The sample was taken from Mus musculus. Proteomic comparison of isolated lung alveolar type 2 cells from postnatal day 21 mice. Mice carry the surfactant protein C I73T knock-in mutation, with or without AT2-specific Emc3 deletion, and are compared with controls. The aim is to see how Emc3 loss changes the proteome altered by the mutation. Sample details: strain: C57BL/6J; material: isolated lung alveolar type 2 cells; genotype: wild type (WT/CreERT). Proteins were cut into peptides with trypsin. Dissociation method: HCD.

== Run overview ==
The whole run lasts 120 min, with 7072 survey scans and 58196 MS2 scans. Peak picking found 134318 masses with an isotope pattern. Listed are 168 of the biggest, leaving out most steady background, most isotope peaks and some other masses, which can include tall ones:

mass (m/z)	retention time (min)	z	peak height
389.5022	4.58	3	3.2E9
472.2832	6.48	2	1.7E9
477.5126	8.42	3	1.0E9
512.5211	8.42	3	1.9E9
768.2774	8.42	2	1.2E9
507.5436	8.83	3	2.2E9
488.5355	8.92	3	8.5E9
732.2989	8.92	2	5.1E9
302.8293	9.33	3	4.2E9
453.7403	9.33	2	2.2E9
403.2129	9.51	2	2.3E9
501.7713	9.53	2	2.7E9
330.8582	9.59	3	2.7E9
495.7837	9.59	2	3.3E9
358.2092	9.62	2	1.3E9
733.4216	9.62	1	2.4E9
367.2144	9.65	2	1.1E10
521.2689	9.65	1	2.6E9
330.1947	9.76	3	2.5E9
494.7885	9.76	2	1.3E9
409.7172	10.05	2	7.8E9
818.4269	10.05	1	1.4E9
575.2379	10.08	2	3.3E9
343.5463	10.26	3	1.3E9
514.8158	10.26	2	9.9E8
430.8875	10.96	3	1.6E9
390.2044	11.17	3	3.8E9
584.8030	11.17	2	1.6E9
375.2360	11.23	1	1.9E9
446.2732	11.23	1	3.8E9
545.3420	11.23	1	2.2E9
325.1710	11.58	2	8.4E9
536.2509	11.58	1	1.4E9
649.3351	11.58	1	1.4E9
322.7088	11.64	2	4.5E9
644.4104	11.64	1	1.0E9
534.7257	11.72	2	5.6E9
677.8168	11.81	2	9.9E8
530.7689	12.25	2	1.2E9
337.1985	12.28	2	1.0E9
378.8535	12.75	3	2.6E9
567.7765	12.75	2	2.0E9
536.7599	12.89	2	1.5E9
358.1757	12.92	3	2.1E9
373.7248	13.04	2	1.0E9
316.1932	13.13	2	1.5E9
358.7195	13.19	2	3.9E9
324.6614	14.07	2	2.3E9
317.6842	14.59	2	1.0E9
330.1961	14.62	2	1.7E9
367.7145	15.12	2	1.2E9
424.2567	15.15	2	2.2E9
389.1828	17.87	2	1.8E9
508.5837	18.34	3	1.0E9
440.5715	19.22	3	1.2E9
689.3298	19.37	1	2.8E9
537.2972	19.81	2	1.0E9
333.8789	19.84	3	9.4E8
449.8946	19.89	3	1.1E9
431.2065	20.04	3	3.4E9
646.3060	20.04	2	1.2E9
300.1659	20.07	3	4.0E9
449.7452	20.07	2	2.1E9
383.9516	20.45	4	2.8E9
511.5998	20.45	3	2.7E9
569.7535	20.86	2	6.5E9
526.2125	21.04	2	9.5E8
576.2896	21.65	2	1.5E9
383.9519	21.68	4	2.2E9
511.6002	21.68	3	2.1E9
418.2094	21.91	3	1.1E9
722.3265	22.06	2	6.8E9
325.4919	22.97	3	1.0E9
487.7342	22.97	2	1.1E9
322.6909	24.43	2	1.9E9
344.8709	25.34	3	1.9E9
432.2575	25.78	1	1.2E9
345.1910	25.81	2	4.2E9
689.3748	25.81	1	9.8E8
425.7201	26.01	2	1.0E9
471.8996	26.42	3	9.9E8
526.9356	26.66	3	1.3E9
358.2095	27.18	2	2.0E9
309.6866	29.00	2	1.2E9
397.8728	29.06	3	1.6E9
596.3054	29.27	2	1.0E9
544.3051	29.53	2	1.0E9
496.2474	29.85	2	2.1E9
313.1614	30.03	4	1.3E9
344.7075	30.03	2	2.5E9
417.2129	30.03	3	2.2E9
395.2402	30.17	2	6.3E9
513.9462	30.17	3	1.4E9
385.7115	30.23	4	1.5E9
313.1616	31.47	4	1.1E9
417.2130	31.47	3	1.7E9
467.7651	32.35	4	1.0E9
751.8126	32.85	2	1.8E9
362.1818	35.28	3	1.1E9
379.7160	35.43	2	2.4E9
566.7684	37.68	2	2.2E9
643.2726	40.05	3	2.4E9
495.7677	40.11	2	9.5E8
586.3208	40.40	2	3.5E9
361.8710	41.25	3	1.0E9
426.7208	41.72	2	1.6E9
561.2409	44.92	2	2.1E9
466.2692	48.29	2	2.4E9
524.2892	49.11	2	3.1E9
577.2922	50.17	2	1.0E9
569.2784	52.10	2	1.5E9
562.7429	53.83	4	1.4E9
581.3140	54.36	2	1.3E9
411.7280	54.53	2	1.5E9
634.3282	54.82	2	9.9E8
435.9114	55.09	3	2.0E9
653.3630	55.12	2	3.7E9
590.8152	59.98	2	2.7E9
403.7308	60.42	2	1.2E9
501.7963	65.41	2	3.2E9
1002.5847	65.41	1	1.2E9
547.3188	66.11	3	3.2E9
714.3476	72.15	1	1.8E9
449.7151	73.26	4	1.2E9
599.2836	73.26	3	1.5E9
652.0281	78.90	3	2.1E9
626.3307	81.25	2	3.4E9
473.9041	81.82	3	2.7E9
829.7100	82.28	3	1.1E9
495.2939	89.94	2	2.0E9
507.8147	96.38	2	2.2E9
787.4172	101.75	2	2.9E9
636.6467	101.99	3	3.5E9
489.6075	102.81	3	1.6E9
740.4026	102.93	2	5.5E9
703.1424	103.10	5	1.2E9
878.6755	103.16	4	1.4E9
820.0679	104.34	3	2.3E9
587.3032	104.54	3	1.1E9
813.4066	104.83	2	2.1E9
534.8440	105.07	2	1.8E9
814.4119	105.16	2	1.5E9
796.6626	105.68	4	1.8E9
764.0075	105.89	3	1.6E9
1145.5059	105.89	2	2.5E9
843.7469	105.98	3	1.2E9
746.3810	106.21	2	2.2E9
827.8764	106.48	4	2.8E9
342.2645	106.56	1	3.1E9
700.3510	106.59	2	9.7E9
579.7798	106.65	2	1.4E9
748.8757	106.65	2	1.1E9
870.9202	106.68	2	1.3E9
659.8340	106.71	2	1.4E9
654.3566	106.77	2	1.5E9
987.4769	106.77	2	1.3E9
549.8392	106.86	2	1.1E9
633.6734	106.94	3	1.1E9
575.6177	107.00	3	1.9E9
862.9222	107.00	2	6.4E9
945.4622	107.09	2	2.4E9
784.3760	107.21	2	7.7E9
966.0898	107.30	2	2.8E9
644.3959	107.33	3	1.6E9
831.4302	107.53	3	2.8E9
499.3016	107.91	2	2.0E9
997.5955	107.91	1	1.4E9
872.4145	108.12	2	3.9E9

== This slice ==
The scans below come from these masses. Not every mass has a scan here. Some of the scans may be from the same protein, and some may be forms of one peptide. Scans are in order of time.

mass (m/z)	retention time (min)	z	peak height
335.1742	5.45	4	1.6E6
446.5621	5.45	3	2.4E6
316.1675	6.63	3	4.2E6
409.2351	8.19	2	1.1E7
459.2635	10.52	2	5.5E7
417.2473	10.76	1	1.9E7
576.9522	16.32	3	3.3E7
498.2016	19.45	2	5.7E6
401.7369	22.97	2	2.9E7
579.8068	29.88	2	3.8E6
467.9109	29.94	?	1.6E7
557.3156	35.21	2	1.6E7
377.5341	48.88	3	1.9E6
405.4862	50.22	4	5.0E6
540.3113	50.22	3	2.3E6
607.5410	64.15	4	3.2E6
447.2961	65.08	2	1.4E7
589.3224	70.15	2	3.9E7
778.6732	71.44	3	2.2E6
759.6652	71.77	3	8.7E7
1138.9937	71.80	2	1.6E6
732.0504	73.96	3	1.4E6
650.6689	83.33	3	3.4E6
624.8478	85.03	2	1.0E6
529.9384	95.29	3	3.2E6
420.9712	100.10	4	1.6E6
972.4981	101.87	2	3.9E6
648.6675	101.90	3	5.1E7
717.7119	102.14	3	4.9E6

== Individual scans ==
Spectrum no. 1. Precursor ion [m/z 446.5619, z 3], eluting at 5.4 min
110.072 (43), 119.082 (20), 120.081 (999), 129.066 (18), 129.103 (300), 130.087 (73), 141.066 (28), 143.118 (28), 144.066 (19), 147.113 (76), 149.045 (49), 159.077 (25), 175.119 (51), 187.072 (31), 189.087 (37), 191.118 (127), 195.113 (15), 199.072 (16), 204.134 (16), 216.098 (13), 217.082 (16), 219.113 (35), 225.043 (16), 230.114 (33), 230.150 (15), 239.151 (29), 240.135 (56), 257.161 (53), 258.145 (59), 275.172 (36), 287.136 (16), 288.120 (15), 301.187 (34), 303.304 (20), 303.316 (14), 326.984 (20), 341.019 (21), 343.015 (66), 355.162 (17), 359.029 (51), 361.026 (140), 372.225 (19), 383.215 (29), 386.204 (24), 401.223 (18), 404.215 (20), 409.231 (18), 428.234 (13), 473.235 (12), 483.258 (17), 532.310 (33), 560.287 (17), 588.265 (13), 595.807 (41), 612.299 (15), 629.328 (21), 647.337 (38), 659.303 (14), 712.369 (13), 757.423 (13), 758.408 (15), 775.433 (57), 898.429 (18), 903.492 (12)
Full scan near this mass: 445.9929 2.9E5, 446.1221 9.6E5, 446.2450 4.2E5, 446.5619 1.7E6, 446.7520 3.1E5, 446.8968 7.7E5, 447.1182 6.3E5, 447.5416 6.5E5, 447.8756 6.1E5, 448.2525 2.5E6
Fragment matches: 147.113 is y1; 275.172 is y2; 404.215 is y3; 532.310 is y4; 647.337 is y5; 775.433 is y6; 903.492 is y7; 560.287 is y9^2+; 595.807 is y10^2+; 219.113 is b2; 129.103 is y1-H2O; 130.087 is y1-NH3; 257.161 is y2-H2O; 258.145 is y2-NH3; 386.204 is y3-H2O; 629.328 is y5-H2O; 757.423 is y6-H2O; 758.408 is y6-NH3; 191.118 is a2; 159.077 is internal AD-CO; 187.072 is internal AD; 189.087 is internal DT-CO; 199.072 is internal DT-H2O; 217.082 is internal DT; 230.114 is internal TQ; 288.120 is internal ADT; 372.225 is internal KDK; 473.235 is internal DTQK; 120.081 is imm F
Potential peptides:
#1 FADTQKDKEQK [firm, 99%]
Protein: CUGBP Elav-like family member 1 (Celf1, P28659)

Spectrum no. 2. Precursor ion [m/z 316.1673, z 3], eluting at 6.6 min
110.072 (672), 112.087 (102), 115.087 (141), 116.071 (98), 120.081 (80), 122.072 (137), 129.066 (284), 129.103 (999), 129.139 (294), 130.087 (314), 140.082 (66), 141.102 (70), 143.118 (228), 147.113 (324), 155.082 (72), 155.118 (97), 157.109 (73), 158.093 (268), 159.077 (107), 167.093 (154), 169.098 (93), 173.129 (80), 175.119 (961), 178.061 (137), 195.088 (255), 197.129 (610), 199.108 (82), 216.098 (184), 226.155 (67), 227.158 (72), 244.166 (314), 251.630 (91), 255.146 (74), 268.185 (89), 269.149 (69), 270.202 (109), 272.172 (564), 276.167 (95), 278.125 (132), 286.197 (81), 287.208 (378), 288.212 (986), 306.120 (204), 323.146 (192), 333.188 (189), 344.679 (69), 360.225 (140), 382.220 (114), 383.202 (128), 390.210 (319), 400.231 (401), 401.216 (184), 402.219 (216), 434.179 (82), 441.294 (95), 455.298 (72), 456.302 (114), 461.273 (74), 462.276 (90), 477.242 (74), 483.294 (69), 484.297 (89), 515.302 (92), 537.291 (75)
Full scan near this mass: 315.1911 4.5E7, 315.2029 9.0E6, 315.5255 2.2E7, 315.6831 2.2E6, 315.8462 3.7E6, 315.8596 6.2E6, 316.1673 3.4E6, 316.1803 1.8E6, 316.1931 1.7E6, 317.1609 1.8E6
Fragment matches: none
Potential peptides: no peptide assigned

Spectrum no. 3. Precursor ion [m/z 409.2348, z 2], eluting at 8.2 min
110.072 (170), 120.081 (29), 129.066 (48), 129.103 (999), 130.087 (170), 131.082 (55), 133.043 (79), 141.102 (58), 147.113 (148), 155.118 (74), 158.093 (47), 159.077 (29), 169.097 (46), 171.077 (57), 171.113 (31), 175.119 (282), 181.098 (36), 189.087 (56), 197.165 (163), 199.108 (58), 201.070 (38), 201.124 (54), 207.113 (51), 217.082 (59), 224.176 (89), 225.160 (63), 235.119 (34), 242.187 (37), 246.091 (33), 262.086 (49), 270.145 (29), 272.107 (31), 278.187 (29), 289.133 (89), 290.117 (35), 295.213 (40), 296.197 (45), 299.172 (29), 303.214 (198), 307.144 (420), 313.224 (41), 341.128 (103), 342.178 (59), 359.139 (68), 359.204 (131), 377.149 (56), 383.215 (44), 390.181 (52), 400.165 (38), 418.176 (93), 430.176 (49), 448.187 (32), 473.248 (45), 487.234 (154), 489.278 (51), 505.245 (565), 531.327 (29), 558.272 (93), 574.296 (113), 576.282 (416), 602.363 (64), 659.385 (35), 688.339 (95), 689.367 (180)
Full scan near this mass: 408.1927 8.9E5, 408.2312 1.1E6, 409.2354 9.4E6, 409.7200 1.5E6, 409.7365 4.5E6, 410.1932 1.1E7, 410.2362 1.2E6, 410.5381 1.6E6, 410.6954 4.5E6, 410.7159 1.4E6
Fragment matches: 147.113 is y1; 307.144 is y2; 505.245 is y4; 576.282 is y5; 689.367 is y6; 242.187 is b2; 313.224 is b3; 129.103 is y1-H2O; 130.087 is y1-NH3; 289.133 is y2-H2O; 290.117 is y2-NH3; 390.181 is y3-H2O; 487.234 is y4-H2O; 558.272 is y5-H2O; 224.176 is b2-H2O; 225.160 is b2-NH3; 295.213 is b3-H2O; 296.197 is b3-NH3; 270.145 is internal APT; 341.128 is internal PTC[Carbamidomethyl]-H2O; 359.139 is internal PTC[Carbamidomethyl]; 430.176 is internal APTC[Carbamidomethyl]; 133.043 is imm C(cam)
Potential peptides:
#1 KLAPTC[Carbamidomethyl]K [firm, 99%]
Protein: Protein Niban 2 (Niban2, Q8R1F1)

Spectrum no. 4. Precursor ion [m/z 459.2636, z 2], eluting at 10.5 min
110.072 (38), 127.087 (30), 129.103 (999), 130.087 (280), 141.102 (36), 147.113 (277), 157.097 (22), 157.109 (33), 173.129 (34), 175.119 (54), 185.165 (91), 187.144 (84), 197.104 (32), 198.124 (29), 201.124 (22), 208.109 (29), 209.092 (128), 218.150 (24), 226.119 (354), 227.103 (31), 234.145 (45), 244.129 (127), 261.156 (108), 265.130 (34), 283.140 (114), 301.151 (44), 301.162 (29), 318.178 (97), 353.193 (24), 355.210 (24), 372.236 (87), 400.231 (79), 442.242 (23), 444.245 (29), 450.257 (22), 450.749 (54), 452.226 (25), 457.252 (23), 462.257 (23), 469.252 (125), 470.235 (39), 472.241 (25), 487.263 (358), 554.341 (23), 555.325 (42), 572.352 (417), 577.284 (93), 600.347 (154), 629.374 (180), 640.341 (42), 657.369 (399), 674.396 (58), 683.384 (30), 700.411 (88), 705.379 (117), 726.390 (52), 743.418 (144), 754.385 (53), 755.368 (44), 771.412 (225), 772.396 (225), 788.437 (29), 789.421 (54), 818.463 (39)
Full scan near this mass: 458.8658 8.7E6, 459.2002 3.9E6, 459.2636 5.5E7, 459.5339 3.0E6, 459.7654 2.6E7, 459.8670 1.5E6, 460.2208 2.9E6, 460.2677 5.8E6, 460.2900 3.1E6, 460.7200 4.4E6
Fragment matches: 147.113 is y1; 261.156 is y2; 318.178 is y3; 301.162 is b3; 400.231 is b4; 487.263 is b5; 600.347 is b6; 657.369 is b7; 771.412 is b8; 129.103 is y1-H2O; 130.087 is y1-NH3; 244.129 is y2-NH3; 301.151 is y3-NH3; 197.104 is b2-NH3; 469.252 is b5-H2O; 470.235 is b5-NH3; 640.341 is b7-NH3; 754.385 is b8-NH3; 372.236 is a4; 572.352 is a6; 629.374 is a7; 743.418 is a8; 450.257 is p-H2O^2+; 450.749 is p-NH3^2+; 173.129 is internal SL-CO; 201.124 is internal SL
Potential peptides:
#1 RGSVSLGNK [firm, 99%]
Protein: Sorbitol dehydrogenase (Sord, Q64442)

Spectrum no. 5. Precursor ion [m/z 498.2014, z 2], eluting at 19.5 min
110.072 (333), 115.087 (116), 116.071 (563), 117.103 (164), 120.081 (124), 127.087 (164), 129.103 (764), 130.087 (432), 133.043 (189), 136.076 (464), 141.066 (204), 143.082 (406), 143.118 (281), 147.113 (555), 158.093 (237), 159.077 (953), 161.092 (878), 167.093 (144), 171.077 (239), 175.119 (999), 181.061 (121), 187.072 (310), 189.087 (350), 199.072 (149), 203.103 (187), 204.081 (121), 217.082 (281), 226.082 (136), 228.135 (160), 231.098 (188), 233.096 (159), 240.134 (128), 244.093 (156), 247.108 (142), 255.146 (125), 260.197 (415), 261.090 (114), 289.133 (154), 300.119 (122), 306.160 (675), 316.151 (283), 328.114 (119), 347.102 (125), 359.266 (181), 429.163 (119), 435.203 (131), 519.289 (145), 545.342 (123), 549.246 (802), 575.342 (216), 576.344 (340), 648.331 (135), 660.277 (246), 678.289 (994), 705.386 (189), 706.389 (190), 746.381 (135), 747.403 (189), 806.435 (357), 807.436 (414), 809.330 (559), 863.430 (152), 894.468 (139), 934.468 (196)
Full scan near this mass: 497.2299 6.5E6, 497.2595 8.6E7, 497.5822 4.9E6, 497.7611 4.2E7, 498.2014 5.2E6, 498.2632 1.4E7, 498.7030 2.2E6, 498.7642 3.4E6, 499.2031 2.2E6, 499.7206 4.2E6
Fragment matches: 175.119 is y1; 306.160 is y2; 435.203 is y3; 549.246 is y4; 678.289 is y5; 809.330 is y6; 187.072 is b2; 158.093 is y1-NH3; 289.133 is y2-NH3; 660.277 is y5-H2O; 159.077 is a2
Potential peptides:
#1 DAMENEMR [firm, 99%]
Protein: MICOS complex subunit Mic60 (Immt, Q8CAQ8)

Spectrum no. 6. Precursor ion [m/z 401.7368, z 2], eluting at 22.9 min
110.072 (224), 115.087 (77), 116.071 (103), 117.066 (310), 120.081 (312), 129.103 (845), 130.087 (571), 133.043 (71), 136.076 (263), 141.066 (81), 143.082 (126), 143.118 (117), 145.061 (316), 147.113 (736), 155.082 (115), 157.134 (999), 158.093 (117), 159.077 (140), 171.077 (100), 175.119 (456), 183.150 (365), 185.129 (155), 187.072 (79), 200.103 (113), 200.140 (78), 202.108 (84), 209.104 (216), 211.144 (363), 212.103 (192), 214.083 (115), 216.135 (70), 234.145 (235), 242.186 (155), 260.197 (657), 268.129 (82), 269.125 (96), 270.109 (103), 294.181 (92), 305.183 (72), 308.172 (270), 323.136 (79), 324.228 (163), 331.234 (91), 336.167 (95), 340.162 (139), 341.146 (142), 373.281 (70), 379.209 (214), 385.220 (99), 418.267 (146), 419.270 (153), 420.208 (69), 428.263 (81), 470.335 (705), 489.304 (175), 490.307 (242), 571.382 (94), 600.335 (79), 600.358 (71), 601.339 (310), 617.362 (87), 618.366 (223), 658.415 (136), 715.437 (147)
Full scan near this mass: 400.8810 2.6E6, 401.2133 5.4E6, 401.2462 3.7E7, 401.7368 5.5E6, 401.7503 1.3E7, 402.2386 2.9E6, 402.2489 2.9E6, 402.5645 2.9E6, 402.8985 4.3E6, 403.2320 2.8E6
Fragment matches: 147.113 is y1; 260.197 is y2; 373.281 is y3; 470.335 is y4; 571.382 is y5; 658.415 is y6; 715.437 is y7; 145.061 is b2; 129.103 is y1-H2O; 130.087 is y1-NH3; 242.186 is y2-H2O; 214.083 is b3-H2O; 117.066 is a2; 324.228 is internal PIL
Potential peptides:
#1 SGSTPILK [firm, 99%]
Protein: Protein Niban 2 (Niban2, Q8R1F1)
Another precursor seems to contribute: AHVAPC[Carbamidomethyl]FDASK, charge 3, m/z 401.53; its peaks: 209.104 is b2; 234.145 is y2; 305.183 is y3; 308.172 is b3; 379.209 is b4; 420.208 is y4

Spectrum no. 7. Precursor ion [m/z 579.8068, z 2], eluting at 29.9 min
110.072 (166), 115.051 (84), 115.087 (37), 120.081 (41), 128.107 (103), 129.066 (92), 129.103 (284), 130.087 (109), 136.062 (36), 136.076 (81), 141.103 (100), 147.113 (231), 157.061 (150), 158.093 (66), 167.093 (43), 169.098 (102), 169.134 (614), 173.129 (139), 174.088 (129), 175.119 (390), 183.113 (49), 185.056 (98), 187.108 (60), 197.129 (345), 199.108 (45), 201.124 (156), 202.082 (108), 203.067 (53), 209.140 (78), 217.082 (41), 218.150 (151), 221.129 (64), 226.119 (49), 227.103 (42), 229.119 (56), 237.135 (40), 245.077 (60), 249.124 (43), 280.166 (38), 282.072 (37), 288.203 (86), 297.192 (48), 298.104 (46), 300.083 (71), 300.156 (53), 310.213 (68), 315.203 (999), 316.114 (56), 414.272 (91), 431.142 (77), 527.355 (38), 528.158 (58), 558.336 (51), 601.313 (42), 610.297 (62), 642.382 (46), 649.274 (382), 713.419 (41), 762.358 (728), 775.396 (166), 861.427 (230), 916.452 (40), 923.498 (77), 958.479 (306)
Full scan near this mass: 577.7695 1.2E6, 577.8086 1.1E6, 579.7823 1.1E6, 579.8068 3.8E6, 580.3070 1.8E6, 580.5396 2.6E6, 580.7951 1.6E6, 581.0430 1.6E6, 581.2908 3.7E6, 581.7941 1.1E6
Fragment matches: 175.119 is y1; 649.274 is y5; 762.358 is y6; 861.427 is y7; 958.479 is y8; 201.124 is b2; 158.093 is y1-NH3; 183.113 is b2-H2O; 280.166 is b3-H2O; 173.129 is a2; 310.213 is internal PVL
Potential peptides:
#1 VTPVLAC[Carbamidomethyl]QDR [good, 90%]
Protein: BBSome complex member BBS7 (Bbs7, Q8K2G4)

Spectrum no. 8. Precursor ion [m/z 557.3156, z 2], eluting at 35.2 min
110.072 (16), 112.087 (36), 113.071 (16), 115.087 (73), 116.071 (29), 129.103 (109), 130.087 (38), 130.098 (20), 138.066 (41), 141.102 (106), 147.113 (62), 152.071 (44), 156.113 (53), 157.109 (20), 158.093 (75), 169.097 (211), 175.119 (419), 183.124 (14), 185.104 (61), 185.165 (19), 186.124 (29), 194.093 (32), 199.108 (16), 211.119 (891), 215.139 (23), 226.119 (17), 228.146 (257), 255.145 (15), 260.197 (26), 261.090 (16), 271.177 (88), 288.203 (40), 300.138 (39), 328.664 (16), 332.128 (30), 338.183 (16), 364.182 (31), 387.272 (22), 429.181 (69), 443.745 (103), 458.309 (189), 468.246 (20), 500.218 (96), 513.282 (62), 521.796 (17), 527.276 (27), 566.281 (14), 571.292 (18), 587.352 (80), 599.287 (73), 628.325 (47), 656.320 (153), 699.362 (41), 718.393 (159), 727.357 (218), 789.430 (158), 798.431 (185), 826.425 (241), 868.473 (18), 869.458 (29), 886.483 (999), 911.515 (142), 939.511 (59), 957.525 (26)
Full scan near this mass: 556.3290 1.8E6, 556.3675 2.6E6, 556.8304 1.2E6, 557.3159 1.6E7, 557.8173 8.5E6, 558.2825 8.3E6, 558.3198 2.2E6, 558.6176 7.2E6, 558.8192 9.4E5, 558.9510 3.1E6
Fragment matches: 175.119 is y1; 288.203 is y2; 387.272 is y3; 458.309 is y4; 587.352 is y5; 718.393 is y6; 789.430 is y7; 886.483 is y8; 443.745 is y8^2+; 521.796 is y9^2+; 228.146 is b2; 527.276 is b5; 656.320 is b6; 328.664 is b6^2+; 727.357 is b7; 364.182 is b7^2+; 826.425 is b8; 939.511 is b9; 157.109 is y1-H2O; 158.093 is y1-NH3; 271.177 is y2-NH3; 868.473 is y8-H2O; 869.458 is y8-NH3; 513.282 is y9-NH3^2+; 211.119 is b2-NH3; 628.325 is a6; 699.362 is a7; 798.431 is a8; 911.515 is a9; 141.102 is internal PA-CO; 169.097 is internal PA; 261.090 is internal ME; 300.138 is internal PAM; 332.128 is internal AME; 429.181 is internal PAME; 500.218 is internal PAMEA; 599.287 is internal PAMEAV; 112.087 is imm R-NH3
Potential peptides:
#1 ARPAMEAVIR [firm, 99%]
Protein: Protein Niban 2 (Niban2, Q8R1F1)

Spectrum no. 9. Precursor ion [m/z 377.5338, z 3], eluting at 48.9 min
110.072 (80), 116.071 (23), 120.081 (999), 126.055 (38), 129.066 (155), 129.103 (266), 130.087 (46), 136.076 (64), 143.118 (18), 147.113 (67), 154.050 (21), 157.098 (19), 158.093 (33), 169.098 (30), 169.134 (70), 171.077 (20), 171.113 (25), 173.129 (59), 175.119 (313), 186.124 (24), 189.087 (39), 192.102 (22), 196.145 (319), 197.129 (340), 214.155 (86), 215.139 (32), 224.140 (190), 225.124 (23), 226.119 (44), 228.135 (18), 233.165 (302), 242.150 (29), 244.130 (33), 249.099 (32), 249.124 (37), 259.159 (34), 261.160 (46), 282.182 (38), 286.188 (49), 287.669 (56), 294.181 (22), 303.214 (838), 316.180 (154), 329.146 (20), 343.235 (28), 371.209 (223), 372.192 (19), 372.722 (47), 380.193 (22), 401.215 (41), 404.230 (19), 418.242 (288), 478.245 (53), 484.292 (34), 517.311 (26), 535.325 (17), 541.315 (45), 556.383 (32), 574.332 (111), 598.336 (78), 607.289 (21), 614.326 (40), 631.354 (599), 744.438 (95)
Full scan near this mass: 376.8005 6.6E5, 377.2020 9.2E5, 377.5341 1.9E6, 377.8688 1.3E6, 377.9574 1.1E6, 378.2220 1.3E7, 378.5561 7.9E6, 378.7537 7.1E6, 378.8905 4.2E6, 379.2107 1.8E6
Fragment matches: 147.113 is y1; 294.181 is y2; 535.325 is y4; 401.215 is y6^2+; 129.103 is y1-H2O; 130.087 is y1-NH3; 404.230 is y3-H2O; 189.087 is a2; 110.072 is imm H; 120.081 is imm F
Potential peptides:
#1 SEIEHLQFK [good, 95%]
Protein: BBSome complex member BBS7 (Bbs7, Q8K2G4)
Another precursor seems to contribute: QIFLGGVDKR, charge 3, m/z 378.22; its peaks: 175.119 is y1; 242.150 is b2; 303.214 is y2; 418.242 is y3; 517.311 is y4; 574.332 is y5; 631.354 is y6; 744.438 is y7

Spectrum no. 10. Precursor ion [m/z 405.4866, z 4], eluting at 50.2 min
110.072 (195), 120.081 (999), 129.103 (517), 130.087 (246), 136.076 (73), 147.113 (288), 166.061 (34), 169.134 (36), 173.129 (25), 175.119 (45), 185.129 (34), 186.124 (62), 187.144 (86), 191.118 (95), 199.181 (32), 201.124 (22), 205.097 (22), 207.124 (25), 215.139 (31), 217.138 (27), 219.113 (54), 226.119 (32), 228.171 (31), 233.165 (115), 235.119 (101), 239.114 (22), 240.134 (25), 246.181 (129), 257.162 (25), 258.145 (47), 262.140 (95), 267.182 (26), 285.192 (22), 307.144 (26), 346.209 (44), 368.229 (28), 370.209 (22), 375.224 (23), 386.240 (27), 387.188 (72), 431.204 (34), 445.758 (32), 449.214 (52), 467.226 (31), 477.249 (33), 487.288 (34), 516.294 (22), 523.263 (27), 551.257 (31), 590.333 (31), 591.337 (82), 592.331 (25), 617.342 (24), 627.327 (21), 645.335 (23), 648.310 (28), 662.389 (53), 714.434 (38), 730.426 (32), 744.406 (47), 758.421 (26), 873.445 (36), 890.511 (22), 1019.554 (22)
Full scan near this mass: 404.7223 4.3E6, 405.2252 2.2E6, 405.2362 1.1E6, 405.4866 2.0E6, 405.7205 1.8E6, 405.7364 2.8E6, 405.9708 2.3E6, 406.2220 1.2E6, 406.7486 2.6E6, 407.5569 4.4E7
Fragment matches: 147.113 is y1; 262.140 is y2; 375.224 is y3; 890.511 is y7; 445.758 is y7^2+; 1019.554 is y8; 617.342 is y10^2+; 386.240 is b4; 487.288 is b5; 129.103 is y1-H2O; 130.087 is y1-NH3; 368.229 is b4-H2O; 136.076 is imm Y
Potential peptides:
#1 TGKVTLEYRPVIDK [firm, 99%]
Protein: Succinate dehydrogenase [ubiquinone] flavoprotein subunit, mitochondrial (Sdha, Q8K2B3)

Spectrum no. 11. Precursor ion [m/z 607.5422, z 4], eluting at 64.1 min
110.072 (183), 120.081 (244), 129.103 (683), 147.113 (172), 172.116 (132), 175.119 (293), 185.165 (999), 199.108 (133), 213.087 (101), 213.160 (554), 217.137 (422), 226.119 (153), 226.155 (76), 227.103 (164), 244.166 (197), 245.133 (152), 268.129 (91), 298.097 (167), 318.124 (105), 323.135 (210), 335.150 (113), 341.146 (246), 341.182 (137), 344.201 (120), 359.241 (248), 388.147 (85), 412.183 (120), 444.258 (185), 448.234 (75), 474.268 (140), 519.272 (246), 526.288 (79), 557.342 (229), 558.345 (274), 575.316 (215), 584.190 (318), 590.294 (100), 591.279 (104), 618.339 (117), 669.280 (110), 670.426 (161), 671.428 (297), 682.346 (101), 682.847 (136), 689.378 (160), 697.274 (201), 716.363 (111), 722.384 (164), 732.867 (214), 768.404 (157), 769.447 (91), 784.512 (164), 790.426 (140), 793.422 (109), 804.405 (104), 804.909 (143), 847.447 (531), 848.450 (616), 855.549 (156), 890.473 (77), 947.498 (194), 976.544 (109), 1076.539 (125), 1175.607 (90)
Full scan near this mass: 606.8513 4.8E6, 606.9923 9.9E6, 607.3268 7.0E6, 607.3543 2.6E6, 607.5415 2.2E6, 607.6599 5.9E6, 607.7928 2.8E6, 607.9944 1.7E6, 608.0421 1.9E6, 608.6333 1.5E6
Fragment matches: 175.119 is y1; 359.241 is y3; 474.268 is y4; 575.316 is y5; 722.384 is y6; 793.422 is y7; 890.473 is y8; 947.498 is y9; 1076.539 is y10; 1175.607 is y11; 298.097 is b2; 584.190 is b5; 697.274 is b6; 669.280 is a6; 226.119 is internal GPA; 323.135 is internal PEN-H2O; 341.146 is internal PEN; 110.072 is imm H; 120.081 is imm F
Potential peptides:
#1 HC[Carbamidomethyl]NN[Deamidated]GIPENSKVEGPAFTDAIR [fair, 80%]
#2 HC[Carbamidomethyl]N[Deamidated]NGIPENSKVEGPAFTDAIR [speculative, 15%]
Protein: Protein Niban 2 (Niban2, Q8R1F1)

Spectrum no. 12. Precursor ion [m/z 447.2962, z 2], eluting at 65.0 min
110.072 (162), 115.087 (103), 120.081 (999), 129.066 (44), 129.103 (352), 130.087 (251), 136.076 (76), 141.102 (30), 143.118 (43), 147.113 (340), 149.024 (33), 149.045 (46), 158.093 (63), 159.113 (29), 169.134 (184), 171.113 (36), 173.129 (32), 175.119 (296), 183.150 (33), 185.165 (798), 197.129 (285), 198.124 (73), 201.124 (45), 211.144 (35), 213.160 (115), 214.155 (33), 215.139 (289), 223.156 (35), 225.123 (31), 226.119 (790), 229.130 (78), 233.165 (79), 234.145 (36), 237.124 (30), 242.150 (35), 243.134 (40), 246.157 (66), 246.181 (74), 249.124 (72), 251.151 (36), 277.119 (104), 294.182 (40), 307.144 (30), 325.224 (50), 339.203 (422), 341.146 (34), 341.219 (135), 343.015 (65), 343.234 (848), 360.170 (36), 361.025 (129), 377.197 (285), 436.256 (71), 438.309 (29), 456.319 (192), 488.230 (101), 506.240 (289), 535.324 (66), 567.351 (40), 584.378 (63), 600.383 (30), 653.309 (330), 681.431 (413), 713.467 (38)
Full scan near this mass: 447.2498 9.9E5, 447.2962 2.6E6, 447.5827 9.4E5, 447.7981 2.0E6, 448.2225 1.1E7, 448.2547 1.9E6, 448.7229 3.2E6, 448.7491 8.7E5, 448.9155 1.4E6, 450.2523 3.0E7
Fragment matches: 147.113 is y1; 246.181 is y2; 343.234 is y3; 456.319 is y4; 584.378 is y5; 681.431 is y6; 341.219 is y6^2+; 213.160 is b2; 129.103 is y1-H2O; 130.087 is y1-NH3; 325.224 is y3-H2O; 438.309 is y4-H2O; 567.351 is y5-NH3; 185.165 is a2; 339.203 is internal LPQ; 436.256 is internal PQIP; 535.324 is internal PQIPV
Potential peptides:
#1 VLPQIPVK [good, 95%]
Protein: N-acetylglucosamine-6-phosphate deacetylase (Amdhd2, Q8JZV7)

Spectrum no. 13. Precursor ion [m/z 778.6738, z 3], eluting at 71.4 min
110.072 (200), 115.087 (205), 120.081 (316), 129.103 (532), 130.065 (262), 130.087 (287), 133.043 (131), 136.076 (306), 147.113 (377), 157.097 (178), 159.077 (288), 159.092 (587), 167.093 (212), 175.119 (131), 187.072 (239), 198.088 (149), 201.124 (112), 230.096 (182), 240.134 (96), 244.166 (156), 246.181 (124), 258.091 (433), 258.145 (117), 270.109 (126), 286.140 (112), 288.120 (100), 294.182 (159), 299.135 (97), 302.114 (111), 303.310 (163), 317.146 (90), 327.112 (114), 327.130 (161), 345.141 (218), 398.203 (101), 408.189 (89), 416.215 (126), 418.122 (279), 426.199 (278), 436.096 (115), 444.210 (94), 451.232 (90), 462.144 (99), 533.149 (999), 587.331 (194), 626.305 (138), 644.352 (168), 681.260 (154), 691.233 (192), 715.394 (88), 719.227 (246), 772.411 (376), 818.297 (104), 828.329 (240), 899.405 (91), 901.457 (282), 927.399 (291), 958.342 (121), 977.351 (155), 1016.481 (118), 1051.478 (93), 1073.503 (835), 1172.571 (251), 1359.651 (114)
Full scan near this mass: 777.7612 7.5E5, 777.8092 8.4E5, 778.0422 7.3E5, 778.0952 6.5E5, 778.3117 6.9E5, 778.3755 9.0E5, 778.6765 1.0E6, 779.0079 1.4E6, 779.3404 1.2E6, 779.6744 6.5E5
Fragment matches: 147.113 is y1; 246.181 is y2; 587.331 is y4; 644.352 is y5; 715.394 is y6; 772.411 is y7; 901.457 is y8; 451.232 is y8^2+; 1016.481 is y9; 1073.503 is y10; 1172.571 is y11; 157.097 is b2; 258.145 is b3; 444.210 is b5; 130.087 is y1-NH3; 240.134 is b3-H2O; 426.199 is b5-H2O; 958.342 is b9-H2O; 129.103 is a2; 416.215 is a5; 159.077 is internal GT; 187.072 is internal GE; 230.096 is internal PC[Carbamidomethyl]-CO; 258.091 is internal PC[Carbamidomethyl]; 270.109 is internal TGE-H2O; 288.120 is internal TGE; 302.114 is internal DW; 345.141 is internal GTGE; 418.122 is internal PC[Carbamidomethyl]C[Carbamidomethyl]; 436.096 is internal C[Carbamidomethyl]C[Carbamidomethyl]D; 462.144 is internal C[Carbamidomethyl]DW; 533.149 is internal PC[Carbamidomethyl]C[Carbamidomethyl]D; 719.227 is internal PC[Carbamidomethyl]C[Carbamidomethyl]DW; 818.297 is internal PC[Carbamidomethyl]C[Carbamidomethyl]DWV; 110.072 is imm H; 120.081 is imm F; 133.043 is imm C(cam); 159.092 is imm W
Potential peptides:
#1 VGTGEPC[Carbamidomethyl]C[Carbamidomethyl]DWVGDEGAGH[Carbamidomethyl]FVK [fair, 75%]
Protein: 6-phosphogluconate dehydrogenase, decarboxylating (Pgd, Q9DCD0), if the peptide is right

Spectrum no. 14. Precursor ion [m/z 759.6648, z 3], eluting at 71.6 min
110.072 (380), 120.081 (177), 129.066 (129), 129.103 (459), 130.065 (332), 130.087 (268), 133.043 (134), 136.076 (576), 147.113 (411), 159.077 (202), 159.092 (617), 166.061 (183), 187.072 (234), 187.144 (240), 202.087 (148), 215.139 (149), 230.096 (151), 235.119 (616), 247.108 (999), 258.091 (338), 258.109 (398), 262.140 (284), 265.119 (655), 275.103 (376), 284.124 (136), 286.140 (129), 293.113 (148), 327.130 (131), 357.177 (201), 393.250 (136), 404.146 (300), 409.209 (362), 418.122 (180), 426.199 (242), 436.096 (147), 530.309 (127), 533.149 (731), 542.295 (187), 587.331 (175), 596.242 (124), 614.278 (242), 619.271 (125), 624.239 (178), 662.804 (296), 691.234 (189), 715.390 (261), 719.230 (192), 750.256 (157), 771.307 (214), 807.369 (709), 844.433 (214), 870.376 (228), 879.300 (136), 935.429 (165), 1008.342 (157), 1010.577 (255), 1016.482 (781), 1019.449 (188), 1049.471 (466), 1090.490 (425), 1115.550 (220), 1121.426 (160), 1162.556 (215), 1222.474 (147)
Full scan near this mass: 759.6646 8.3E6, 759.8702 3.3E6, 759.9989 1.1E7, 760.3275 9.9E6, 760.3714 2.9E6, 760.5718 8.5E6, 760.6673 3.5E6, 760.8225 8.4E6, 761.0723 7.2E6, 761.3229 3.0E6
Fragment matches: 147.113 is y1; 393.250 is y3; 530.309 is y4; 587.331 is y5; 715.390 is y7; 844.433 is y8; 1016.482 is y10; 1115.550 is y11; 130.087 is y1-NH3; 426.199 is b5-H2O; 129.103 is a2; 284.124 is internal GEP; 418.122 is internal PC[Carbamidomethyl]C[Carbamidomethyl]; 436.096 is internal C[Carbamidomethyl]C[Carbamidomethyl]D; 533.149 is internal PC[Carbamidomethyl]C[Carbamidomethyl]D; 719.230 is internal PC[Carbamidomethyl]C[Carbamidomethyl]DW; 110.072 is imm H; 120.081 is imm F; 133.043 is imm C(cam); 159.092 is imm W
Potential peptides:
#1 VGTGEPC[Carbamidomethyl]C[Carbamidomethyl]DWVGDEGAGHFVK [good, 90%]
Protein: 6-phosphogluconate dehydrogenase, decarboxylating (Pgd, Q9DCD0)
Another precursor seems to contribute: AGEVINQPMMMAAR, charge 2, m/z 759.87; its peaks: 129.066 is b2; 258.109 is b3; 357.177 is b4; 807.369 is y7; 935.429 is y8; 1049.471 is y9; 1162.556 is y10

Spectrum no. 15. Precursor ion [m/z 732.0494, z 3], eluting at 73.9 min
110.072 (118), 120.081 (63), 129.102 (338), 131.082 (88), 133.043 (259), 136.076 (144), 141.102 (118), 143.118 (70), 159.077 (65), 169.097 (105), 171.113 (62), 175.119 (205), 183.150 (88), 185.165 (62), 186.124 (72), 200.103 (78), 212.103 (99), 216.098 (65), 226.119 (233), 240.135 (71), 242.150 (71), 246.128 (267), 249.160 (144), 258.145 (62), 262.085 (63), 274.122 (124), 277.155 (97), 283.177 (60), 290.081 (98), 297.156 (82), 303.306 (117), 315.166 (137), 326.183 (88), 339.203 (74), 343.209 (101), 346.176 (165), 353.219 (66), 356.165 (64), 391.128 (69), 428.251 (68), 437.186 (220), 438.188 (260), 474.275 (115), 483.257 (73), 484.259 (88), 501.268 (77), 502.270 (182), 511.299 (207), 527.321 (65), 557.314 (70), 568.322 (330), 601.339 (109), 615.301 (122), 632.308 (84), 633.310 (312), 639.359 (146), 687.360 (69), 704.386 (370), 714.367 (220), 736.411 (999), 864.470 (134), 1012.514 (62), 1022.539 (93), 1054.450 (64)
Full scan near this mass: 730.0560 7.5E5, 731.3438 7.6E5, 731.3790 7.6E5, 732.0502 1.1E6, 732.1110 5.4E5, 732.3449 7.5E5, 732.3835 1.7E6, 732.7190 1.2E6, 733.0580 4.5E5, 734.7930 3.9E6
Fragment matches: 175.119 is y1; 343.209 is y3; 511.299 is y5; 568.322 is y6; 639.359 is y7; 736.411 is y8; 864.470 is y9; 1022.539 is y11; 1012.514 is y21^2+; 171.113 is b2; 258.145 is b3; 326.183 is y3-NH3; 240.135 is b3-H2O; 339.203 is b4-H2O; 143.118 is a2; 226.119 is internal PAG; 297.156 is internal AQP; 391.128 is internal C[Carbamidomethyl]ET; 133.043 is imm C(cam)
Potential peptides:
#1 IGSVLAVC[Carbamidomethyl]ETAASAQPAGPAPAR [good, 90%]
Protein: RNA polymerase II subunit A C-terminal domain phosphatase (Ctdp1, Q7TSG2)

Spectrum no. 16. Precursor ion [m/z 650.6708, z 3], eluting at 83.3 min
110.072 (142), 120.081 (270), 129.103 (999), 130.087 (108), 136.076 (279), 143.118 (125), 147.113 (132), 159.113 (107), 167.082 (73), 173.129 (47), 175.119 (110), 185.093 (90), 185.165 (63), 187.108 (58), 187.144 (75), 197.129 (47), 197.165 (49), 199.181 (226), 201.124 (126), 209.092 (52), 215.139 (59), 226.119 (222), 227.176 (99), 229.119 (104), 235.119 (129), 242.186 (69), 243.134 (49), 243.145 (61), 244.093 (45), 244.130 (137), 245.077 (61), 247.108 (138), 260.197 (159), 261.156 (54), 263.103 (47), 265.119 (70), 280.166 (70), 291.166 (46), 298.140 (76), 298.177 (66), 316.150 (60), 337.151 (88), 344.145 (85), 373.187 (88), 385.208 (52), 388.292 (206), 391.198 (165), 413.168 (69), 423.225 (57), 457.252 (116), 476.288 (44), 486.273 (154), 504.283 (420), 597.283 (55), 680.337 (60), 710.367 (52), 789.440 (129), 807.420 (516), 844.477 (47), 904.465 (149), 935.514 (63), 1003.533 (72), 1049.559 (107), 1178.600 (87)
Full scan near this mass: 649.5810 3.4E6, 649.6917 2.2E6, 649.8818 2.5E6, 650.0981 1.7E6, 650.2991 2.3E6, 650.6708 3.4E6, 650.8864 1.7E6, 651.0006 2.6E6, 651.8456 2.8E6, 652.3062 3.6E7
Fragment matches: 175.119 is y1; 597.283 is y4; 710.367 is y5; 807.420 is y6; 935.514 is y7; 1049.559 is y8; 1178.600 is y9; 136.076 is imm Y
Potential peptides:
#1 AGIDDISVENKPLYQMR with an M+1 precursor [good, 90%]
Protein: Tetratricopeptide repeat protein 7A (Ttc7a, Q8BGB2)

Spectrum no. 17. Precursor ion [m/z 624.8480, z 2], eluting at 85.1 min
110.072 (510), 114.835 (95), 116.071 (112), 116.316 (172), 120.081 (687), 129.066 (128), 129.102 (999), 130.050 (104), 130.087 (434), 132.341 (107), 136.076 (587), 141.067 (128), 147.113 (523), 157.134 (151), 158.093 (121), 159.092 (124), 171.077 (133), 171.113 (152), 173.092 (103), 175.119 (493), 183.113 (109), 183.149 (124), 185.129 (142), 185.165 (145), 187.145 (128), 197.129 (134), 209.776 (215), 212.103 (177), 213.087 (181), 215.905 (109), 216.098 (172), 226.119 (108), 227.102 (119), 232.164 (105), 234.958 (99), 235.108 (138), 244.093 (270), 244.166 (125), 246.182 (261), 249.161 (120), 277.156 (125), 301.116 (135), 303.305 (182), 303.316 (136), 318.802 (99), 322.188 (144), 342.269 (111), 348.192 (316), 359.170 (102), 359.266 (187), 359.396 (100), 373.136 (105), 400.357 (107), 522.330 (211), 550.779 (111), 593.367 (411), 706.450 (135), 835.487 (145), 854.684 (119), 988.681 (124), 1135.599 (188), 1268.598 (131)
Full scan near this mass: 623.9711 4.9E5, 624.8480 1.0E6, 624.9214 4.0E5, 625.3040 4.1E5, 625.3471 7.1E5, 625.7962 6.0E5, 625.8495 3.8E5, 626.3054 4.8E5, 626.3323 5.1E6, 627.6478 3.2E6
Fragment matches: 147.113 is y1; 246.182 is y2; 359.266 is y3; 522.330 is y4; 593.367 is y5; 706.450 is y6; 835.487 is y7; 1135.599 is y10; 171.113 is b2; 129.102 is y1-H2O; 130.087 is y1-NH3; 301.116 is internal GNE; 348.192 is internal IAY; 373.136 is internal NEE; 136.076 is imm Y
Potential peptides:
#1 IGNEEIAYLVK [firm, 99%]
Protein: Replication factor C subunit 4 (Rfc4, Q99J62)

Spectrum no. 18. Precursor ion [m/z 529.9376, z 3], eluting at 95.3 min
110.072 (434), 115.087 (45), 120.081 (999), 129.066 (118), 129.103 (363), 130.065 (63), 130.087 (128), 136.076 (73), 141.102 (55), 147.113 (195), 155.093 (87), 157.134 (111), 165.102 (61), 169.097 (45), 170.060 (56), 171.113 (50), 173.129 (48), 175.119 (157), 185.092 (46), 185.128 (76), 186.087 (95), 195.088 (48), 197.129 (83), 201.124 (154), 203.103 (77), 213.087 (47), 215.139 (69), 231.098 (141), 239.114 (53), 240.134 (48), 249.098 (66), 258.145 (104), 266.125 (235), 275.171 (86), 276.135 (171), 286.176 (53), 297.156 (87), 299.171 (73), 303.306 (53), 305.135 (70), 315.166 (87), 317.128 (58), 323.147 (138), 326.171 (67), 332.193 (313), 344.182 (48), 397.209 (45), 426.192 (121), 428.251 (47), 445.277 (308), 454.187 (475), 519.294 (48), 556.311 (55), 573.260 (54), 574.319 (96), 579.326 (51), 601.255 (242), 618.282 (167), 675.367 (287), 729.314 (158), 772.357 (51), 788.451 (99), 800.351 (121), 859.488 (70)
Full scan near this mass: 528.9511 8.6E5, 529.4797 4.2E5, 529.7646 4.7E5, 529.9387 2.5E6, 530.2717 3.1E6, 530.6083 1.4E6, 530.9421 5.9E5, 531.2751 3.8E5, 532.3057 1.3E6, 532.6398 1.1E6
Fragment matches: 147.113 is y1; 275.171 is y2; 332.193 is y3; 445.277 is y4; 574.319 is y5; 675.367 is y6; 788.451 is y7; 859.488 is y8; 266.125 is b2; 323.147 is b3; 454.187 is b4; 601.255 is b5; 729.314 is b6; 800.351 is b7; 129.103 is y1-H2O; 130.087 is y1-NH3; 258.145 is y2-NH3; 315.166 is y3-NH3; 428.251 is y4-NH3; 556.311 is y5-H2O; 249.098 is b2-NH3; 305.135 is b3-H2O; 426.192 is a4; 573.260 is a5; 772.357 is a7; 157.134 is internal AL-CO; 171.113 is internal IG; 185.128 is internal AL; 186.087 is internal QG; 197.129 is internal LT-H2O; 203.103 is internal TE-CO; 213.087 is internal TE-H2O; 215.139 is internal LT; 231.098 is internal TE; 276.135 is internal FQ; 286.176 is internal ALT; 299.171 is internal IGQ; 317.128 is internal QGM; 326.171 is internal LTE-H2O; 344.182 is internal LTE; 110.072 is imm H; 120.081 is imm F
Potential peptides:
#1 HQGMFQALTEIGQK [firm, 99%]
Protein: Solute carrier family 25 member 35 (Slc25a35, Q5SWT3)

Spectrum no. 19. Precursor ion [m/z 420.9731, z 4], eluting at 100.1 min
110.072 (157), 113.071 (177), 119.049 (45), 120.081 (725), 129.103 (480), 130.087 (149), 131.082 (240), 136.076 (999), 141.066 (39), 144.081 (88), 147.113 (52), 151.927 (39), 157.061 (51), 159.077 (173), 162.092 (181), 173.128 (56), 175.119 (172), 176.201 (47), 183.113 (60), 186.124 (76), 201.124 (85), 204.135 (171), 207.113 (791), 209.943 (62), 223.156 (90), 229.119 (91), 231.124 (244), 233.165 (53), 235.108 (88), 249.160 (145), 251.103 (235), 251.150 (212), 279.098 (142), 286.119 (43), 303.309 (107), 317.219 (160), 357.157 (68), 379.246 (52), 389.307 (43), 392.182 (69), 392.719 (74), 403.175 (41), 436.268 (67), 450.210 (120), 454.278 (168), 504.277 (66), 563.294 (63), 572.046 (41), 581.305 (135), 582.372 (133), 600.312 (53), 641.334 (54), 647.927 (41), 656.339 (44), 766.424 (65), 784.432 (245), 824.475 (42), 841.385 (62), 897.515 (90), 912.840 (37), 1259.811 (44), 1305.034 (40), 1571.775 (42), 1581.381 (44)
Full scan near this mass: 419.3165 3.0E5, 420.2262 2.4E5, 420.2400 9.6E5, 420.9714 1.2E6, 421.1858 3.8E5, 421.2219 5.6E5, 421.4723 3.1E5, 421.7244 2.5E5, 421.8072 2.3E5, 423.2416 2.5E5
Fragment matches: 147.113 is y1; 204.135 is y2; 317.219 is y3; 454.278 is y4; 582.372 is y5; 784.432 is y7; 392.719 is y7^2+; 897.515 is y8; 159.077 is b2; 129.103 is y1-H2O; 130.087 is y1-NH3; 186.124 is y2-H2O; 436.268 is y4-H2O; 766.424 is y7-H2O; 141.066 is b2-H2O; 131.082 is a2; 173.128 is internal LS-CO; 183.113 is internal LS-H2O; 201.124 is internal LS; 207.113 is internal SF-CO; 223.156 is internal HL-CO; 229.119 is internal LD; 235.108 is internal SF; 251.103 is internal DY-CO; 251.150 is internal HL; 279.098 is internal DY; 379.246 is internal KHL; 392.182 is internal LDY; 110.072 is imm H; 120.081 is imm F; 136.076 is imm Y
Potential peptides:
#1 GTSFLDYLSDKHLGK [firm, 99%]
Protein: Bridge-like lipid transfer protein family member 3B (Bltp3b, A2RSJ4)

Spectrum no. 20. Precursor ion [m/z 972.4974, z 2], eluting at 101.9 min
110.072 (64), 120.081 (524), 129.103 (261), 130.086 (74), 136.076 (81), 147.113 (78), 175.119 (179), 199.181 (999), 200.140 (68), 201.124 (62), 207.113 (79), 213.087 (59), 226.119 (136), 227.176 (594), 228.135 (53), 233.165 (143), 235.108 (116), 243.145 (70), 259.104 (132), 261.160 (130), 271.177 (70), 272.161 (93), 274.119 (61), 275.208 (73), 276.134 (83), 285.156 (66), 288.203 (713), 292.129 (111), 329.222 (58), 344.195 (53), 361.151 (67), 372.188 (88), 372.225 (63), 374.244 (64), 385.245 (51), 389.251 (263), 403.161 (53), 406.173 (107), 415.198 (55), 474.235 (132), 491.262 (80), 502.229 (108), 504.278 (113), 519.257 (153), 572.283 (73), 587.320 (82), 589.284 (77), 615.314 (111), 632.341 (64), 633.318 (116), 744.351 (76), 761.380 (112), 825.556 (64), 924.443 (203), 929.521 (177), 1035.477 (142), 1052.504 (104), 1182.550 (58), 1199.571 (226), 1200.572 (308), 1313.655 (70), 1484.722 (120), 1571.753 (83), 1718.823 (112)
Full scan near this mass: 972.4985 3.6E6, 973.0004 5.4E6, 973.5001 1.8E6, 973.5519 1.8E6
Fragment matches: 147.113 is y1; 275.208 is y2; 389.251 is y3; 504.278 is y4; 633.318 is y5; 761.380 is y6; 924.443 is y7; 1052.504 is y8; 1199.571 is y9; 227.176 is b2; 374.244 is b3; 632.341 is b6; 129.103 is y1-H2O; 130.086 is y1-NH3; 372.225 is y3-NH3; 744.351 is y6-NH3; 1035.477 is y8-NH3; 1182.550 is y9-NH3; 615.314 is b6-NH3; 199.181 is a2; 200.140 is internal NL-CO; 207.113 is internal FS-CO; 228.135 is internal NL; 233.165 is internal IF-CO; 235.108 is internal FS; 243.145 is internal NK; 259.104 is internal SGN; 261.160 is internal IF; 276.134 is internal FQ; 285.156 is internal GNL; 292.129 is internal QY; 372.188 is internal SGNL; 406.173 is internal FSGN; 120.081 is imm F; 136.076 is imm Y; 1200.572 is y9 iso1
Potential peptides:
#1 IIFSGNLFQYQEDNKK [firm, 99%]
Protein: Protein Niban 2 (Niban2, Q8R1F1)

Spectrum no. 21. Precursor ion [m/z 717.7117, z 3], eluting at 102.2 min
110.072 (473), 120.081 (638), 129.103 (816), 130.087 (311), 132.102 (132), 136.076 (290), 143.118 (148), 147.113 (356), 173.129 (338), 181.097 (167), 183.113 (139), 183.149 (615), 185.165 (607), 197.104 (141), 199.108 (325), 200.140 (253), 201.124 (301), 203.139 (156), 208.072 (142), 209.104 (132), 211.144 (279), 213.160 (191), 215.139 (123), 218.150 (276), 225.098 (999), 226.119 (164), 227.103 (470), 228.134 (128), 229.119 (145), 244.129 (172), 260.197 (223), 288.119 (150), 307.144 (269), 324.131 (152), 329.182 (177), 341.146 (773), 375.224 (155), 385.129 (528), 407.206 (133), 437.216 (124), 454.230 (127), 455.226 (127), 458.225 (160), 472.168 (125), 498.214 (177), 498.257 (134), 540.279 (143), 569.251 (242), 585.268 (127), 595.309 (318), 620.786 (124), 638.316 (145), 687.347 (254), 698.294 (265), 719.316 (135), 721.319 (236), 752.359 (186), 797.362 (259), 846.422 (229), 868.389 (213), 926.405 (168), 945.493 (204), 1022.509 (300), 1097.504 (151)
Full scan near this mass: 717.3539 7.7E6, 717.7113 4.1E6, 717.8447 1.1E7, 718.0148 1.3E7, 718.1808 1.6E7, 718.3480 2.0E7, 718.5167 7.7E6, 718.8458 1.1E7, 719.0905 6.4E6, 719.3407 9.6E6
Fragment matches: 147.113 is y1; 260.197 is y2; 375.224 is y3; 846.422 is y7; 945.493 is y8; 213.160 is b2; 1022.509 is b9; 129.103 is y1-H2O; 130.087 is y1-NH3; 595.309 is b11-NH3^2+; 185.165 is a2; 110.072 is imm H
Potential peptides:
#1 VIEVSHWGNIAVEENVDLK [good, 90%]
Protein: Dolichyl-diphosphooligosaccharide--protein glycosyltransferase subunit 1 (Rpn1, Q91YQ5)

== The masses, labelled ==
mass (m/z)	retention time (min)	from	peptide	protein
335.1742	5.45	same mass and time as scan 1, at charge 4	FADTQKDKEQK	Celf1
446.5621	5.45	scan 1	FADTQKDKEQK	Celf1
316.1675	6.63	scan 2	unassigned	-
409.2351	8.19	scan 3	KLAPTC[Carbamidomethyl]K	Niban2
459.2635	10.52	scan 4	RGSVSLGNK	Sord
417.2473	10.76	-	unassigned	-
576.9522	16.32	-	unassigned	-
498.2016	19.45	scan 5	DAMENEMR	Immt
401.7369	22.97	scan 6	SGSTPILK	Niban2
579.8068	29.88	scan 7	VTPVLAC[Carbamidomethyl]QDR	Bbs7
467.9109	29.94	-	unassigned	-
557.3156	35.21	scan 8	ARPAMEAVIR	Niban2
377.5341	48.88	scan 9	SEIEHLQFK	Bbs7
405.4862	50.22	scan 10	TGKVTLEYRPVIDK	Sdha
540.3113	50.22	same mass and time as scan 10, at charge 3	TGKVTLEYRPVIDK	Sdha
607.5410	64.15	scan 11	HC[Carbamidomethyl]NN[Deamidated]GIPENSKVEGPAFTDAIR (site uncertain)	Niban2
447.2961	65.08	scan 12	VLPQIPVK	Amdhd2
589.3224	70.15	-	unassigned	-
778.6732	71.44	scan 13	VGTGEPC[Carbamidomethyl]C[Carbamidomethyl]DWVGDEGAGH[Carbamidomethyl]FVK (uncertain)	Pgd, if the peptide is right
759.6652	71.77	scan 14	VGTGEPC[Carbamidomethyl]C[Carbamidomethyl]DWVGDEGAGHFVK	Pgd
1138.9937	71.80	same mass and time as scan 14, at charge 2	VGTGEPC[Carbamidomethyl]C[Carbamidomethyl]DWVGDEGAGHFVK	Pgd
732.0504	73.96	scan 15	IGSVLAVC[Carbamidomethyl]ETAASAQPAGPAPAR	Ctdp1
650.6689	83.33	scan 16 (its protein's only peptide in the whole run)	AGIDDISVENKPLYQMR with an M+1 precursor	Ttc7a (rests on one peptide)
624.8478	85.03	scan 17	IGNEEIAYLVK	Rfc4
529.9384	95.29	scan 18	HQGMFQALTEIGQK	Slc25a35
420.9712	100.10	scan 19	GTSFLDYLSDKHLGK	Bltp3b
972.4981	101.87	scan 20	IIFSGNLFQYQEDNKK	Niban2
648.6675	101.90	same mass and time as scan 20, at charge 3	IIFSGNLFQYQEDNKK	Niban2
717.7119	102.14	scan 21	VIEVSHWGNIAVEENVDLK	Rpn1

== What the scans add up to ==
- Scans 3, 6, 8, 11 and 20: 5 peptides of Protein Niban 2 (Niban2, Q8R1F1). These scans cover residues 69-84, 146-153, 193-214, 297-306 and 507-513 of its 749 residues.
- Scans 7 and 9: 2 peptides of BBSome complex member BBS7 (Bbs7, Q8K2G4). These scans cover residues 161-170 and 347-355 of its 715 residues.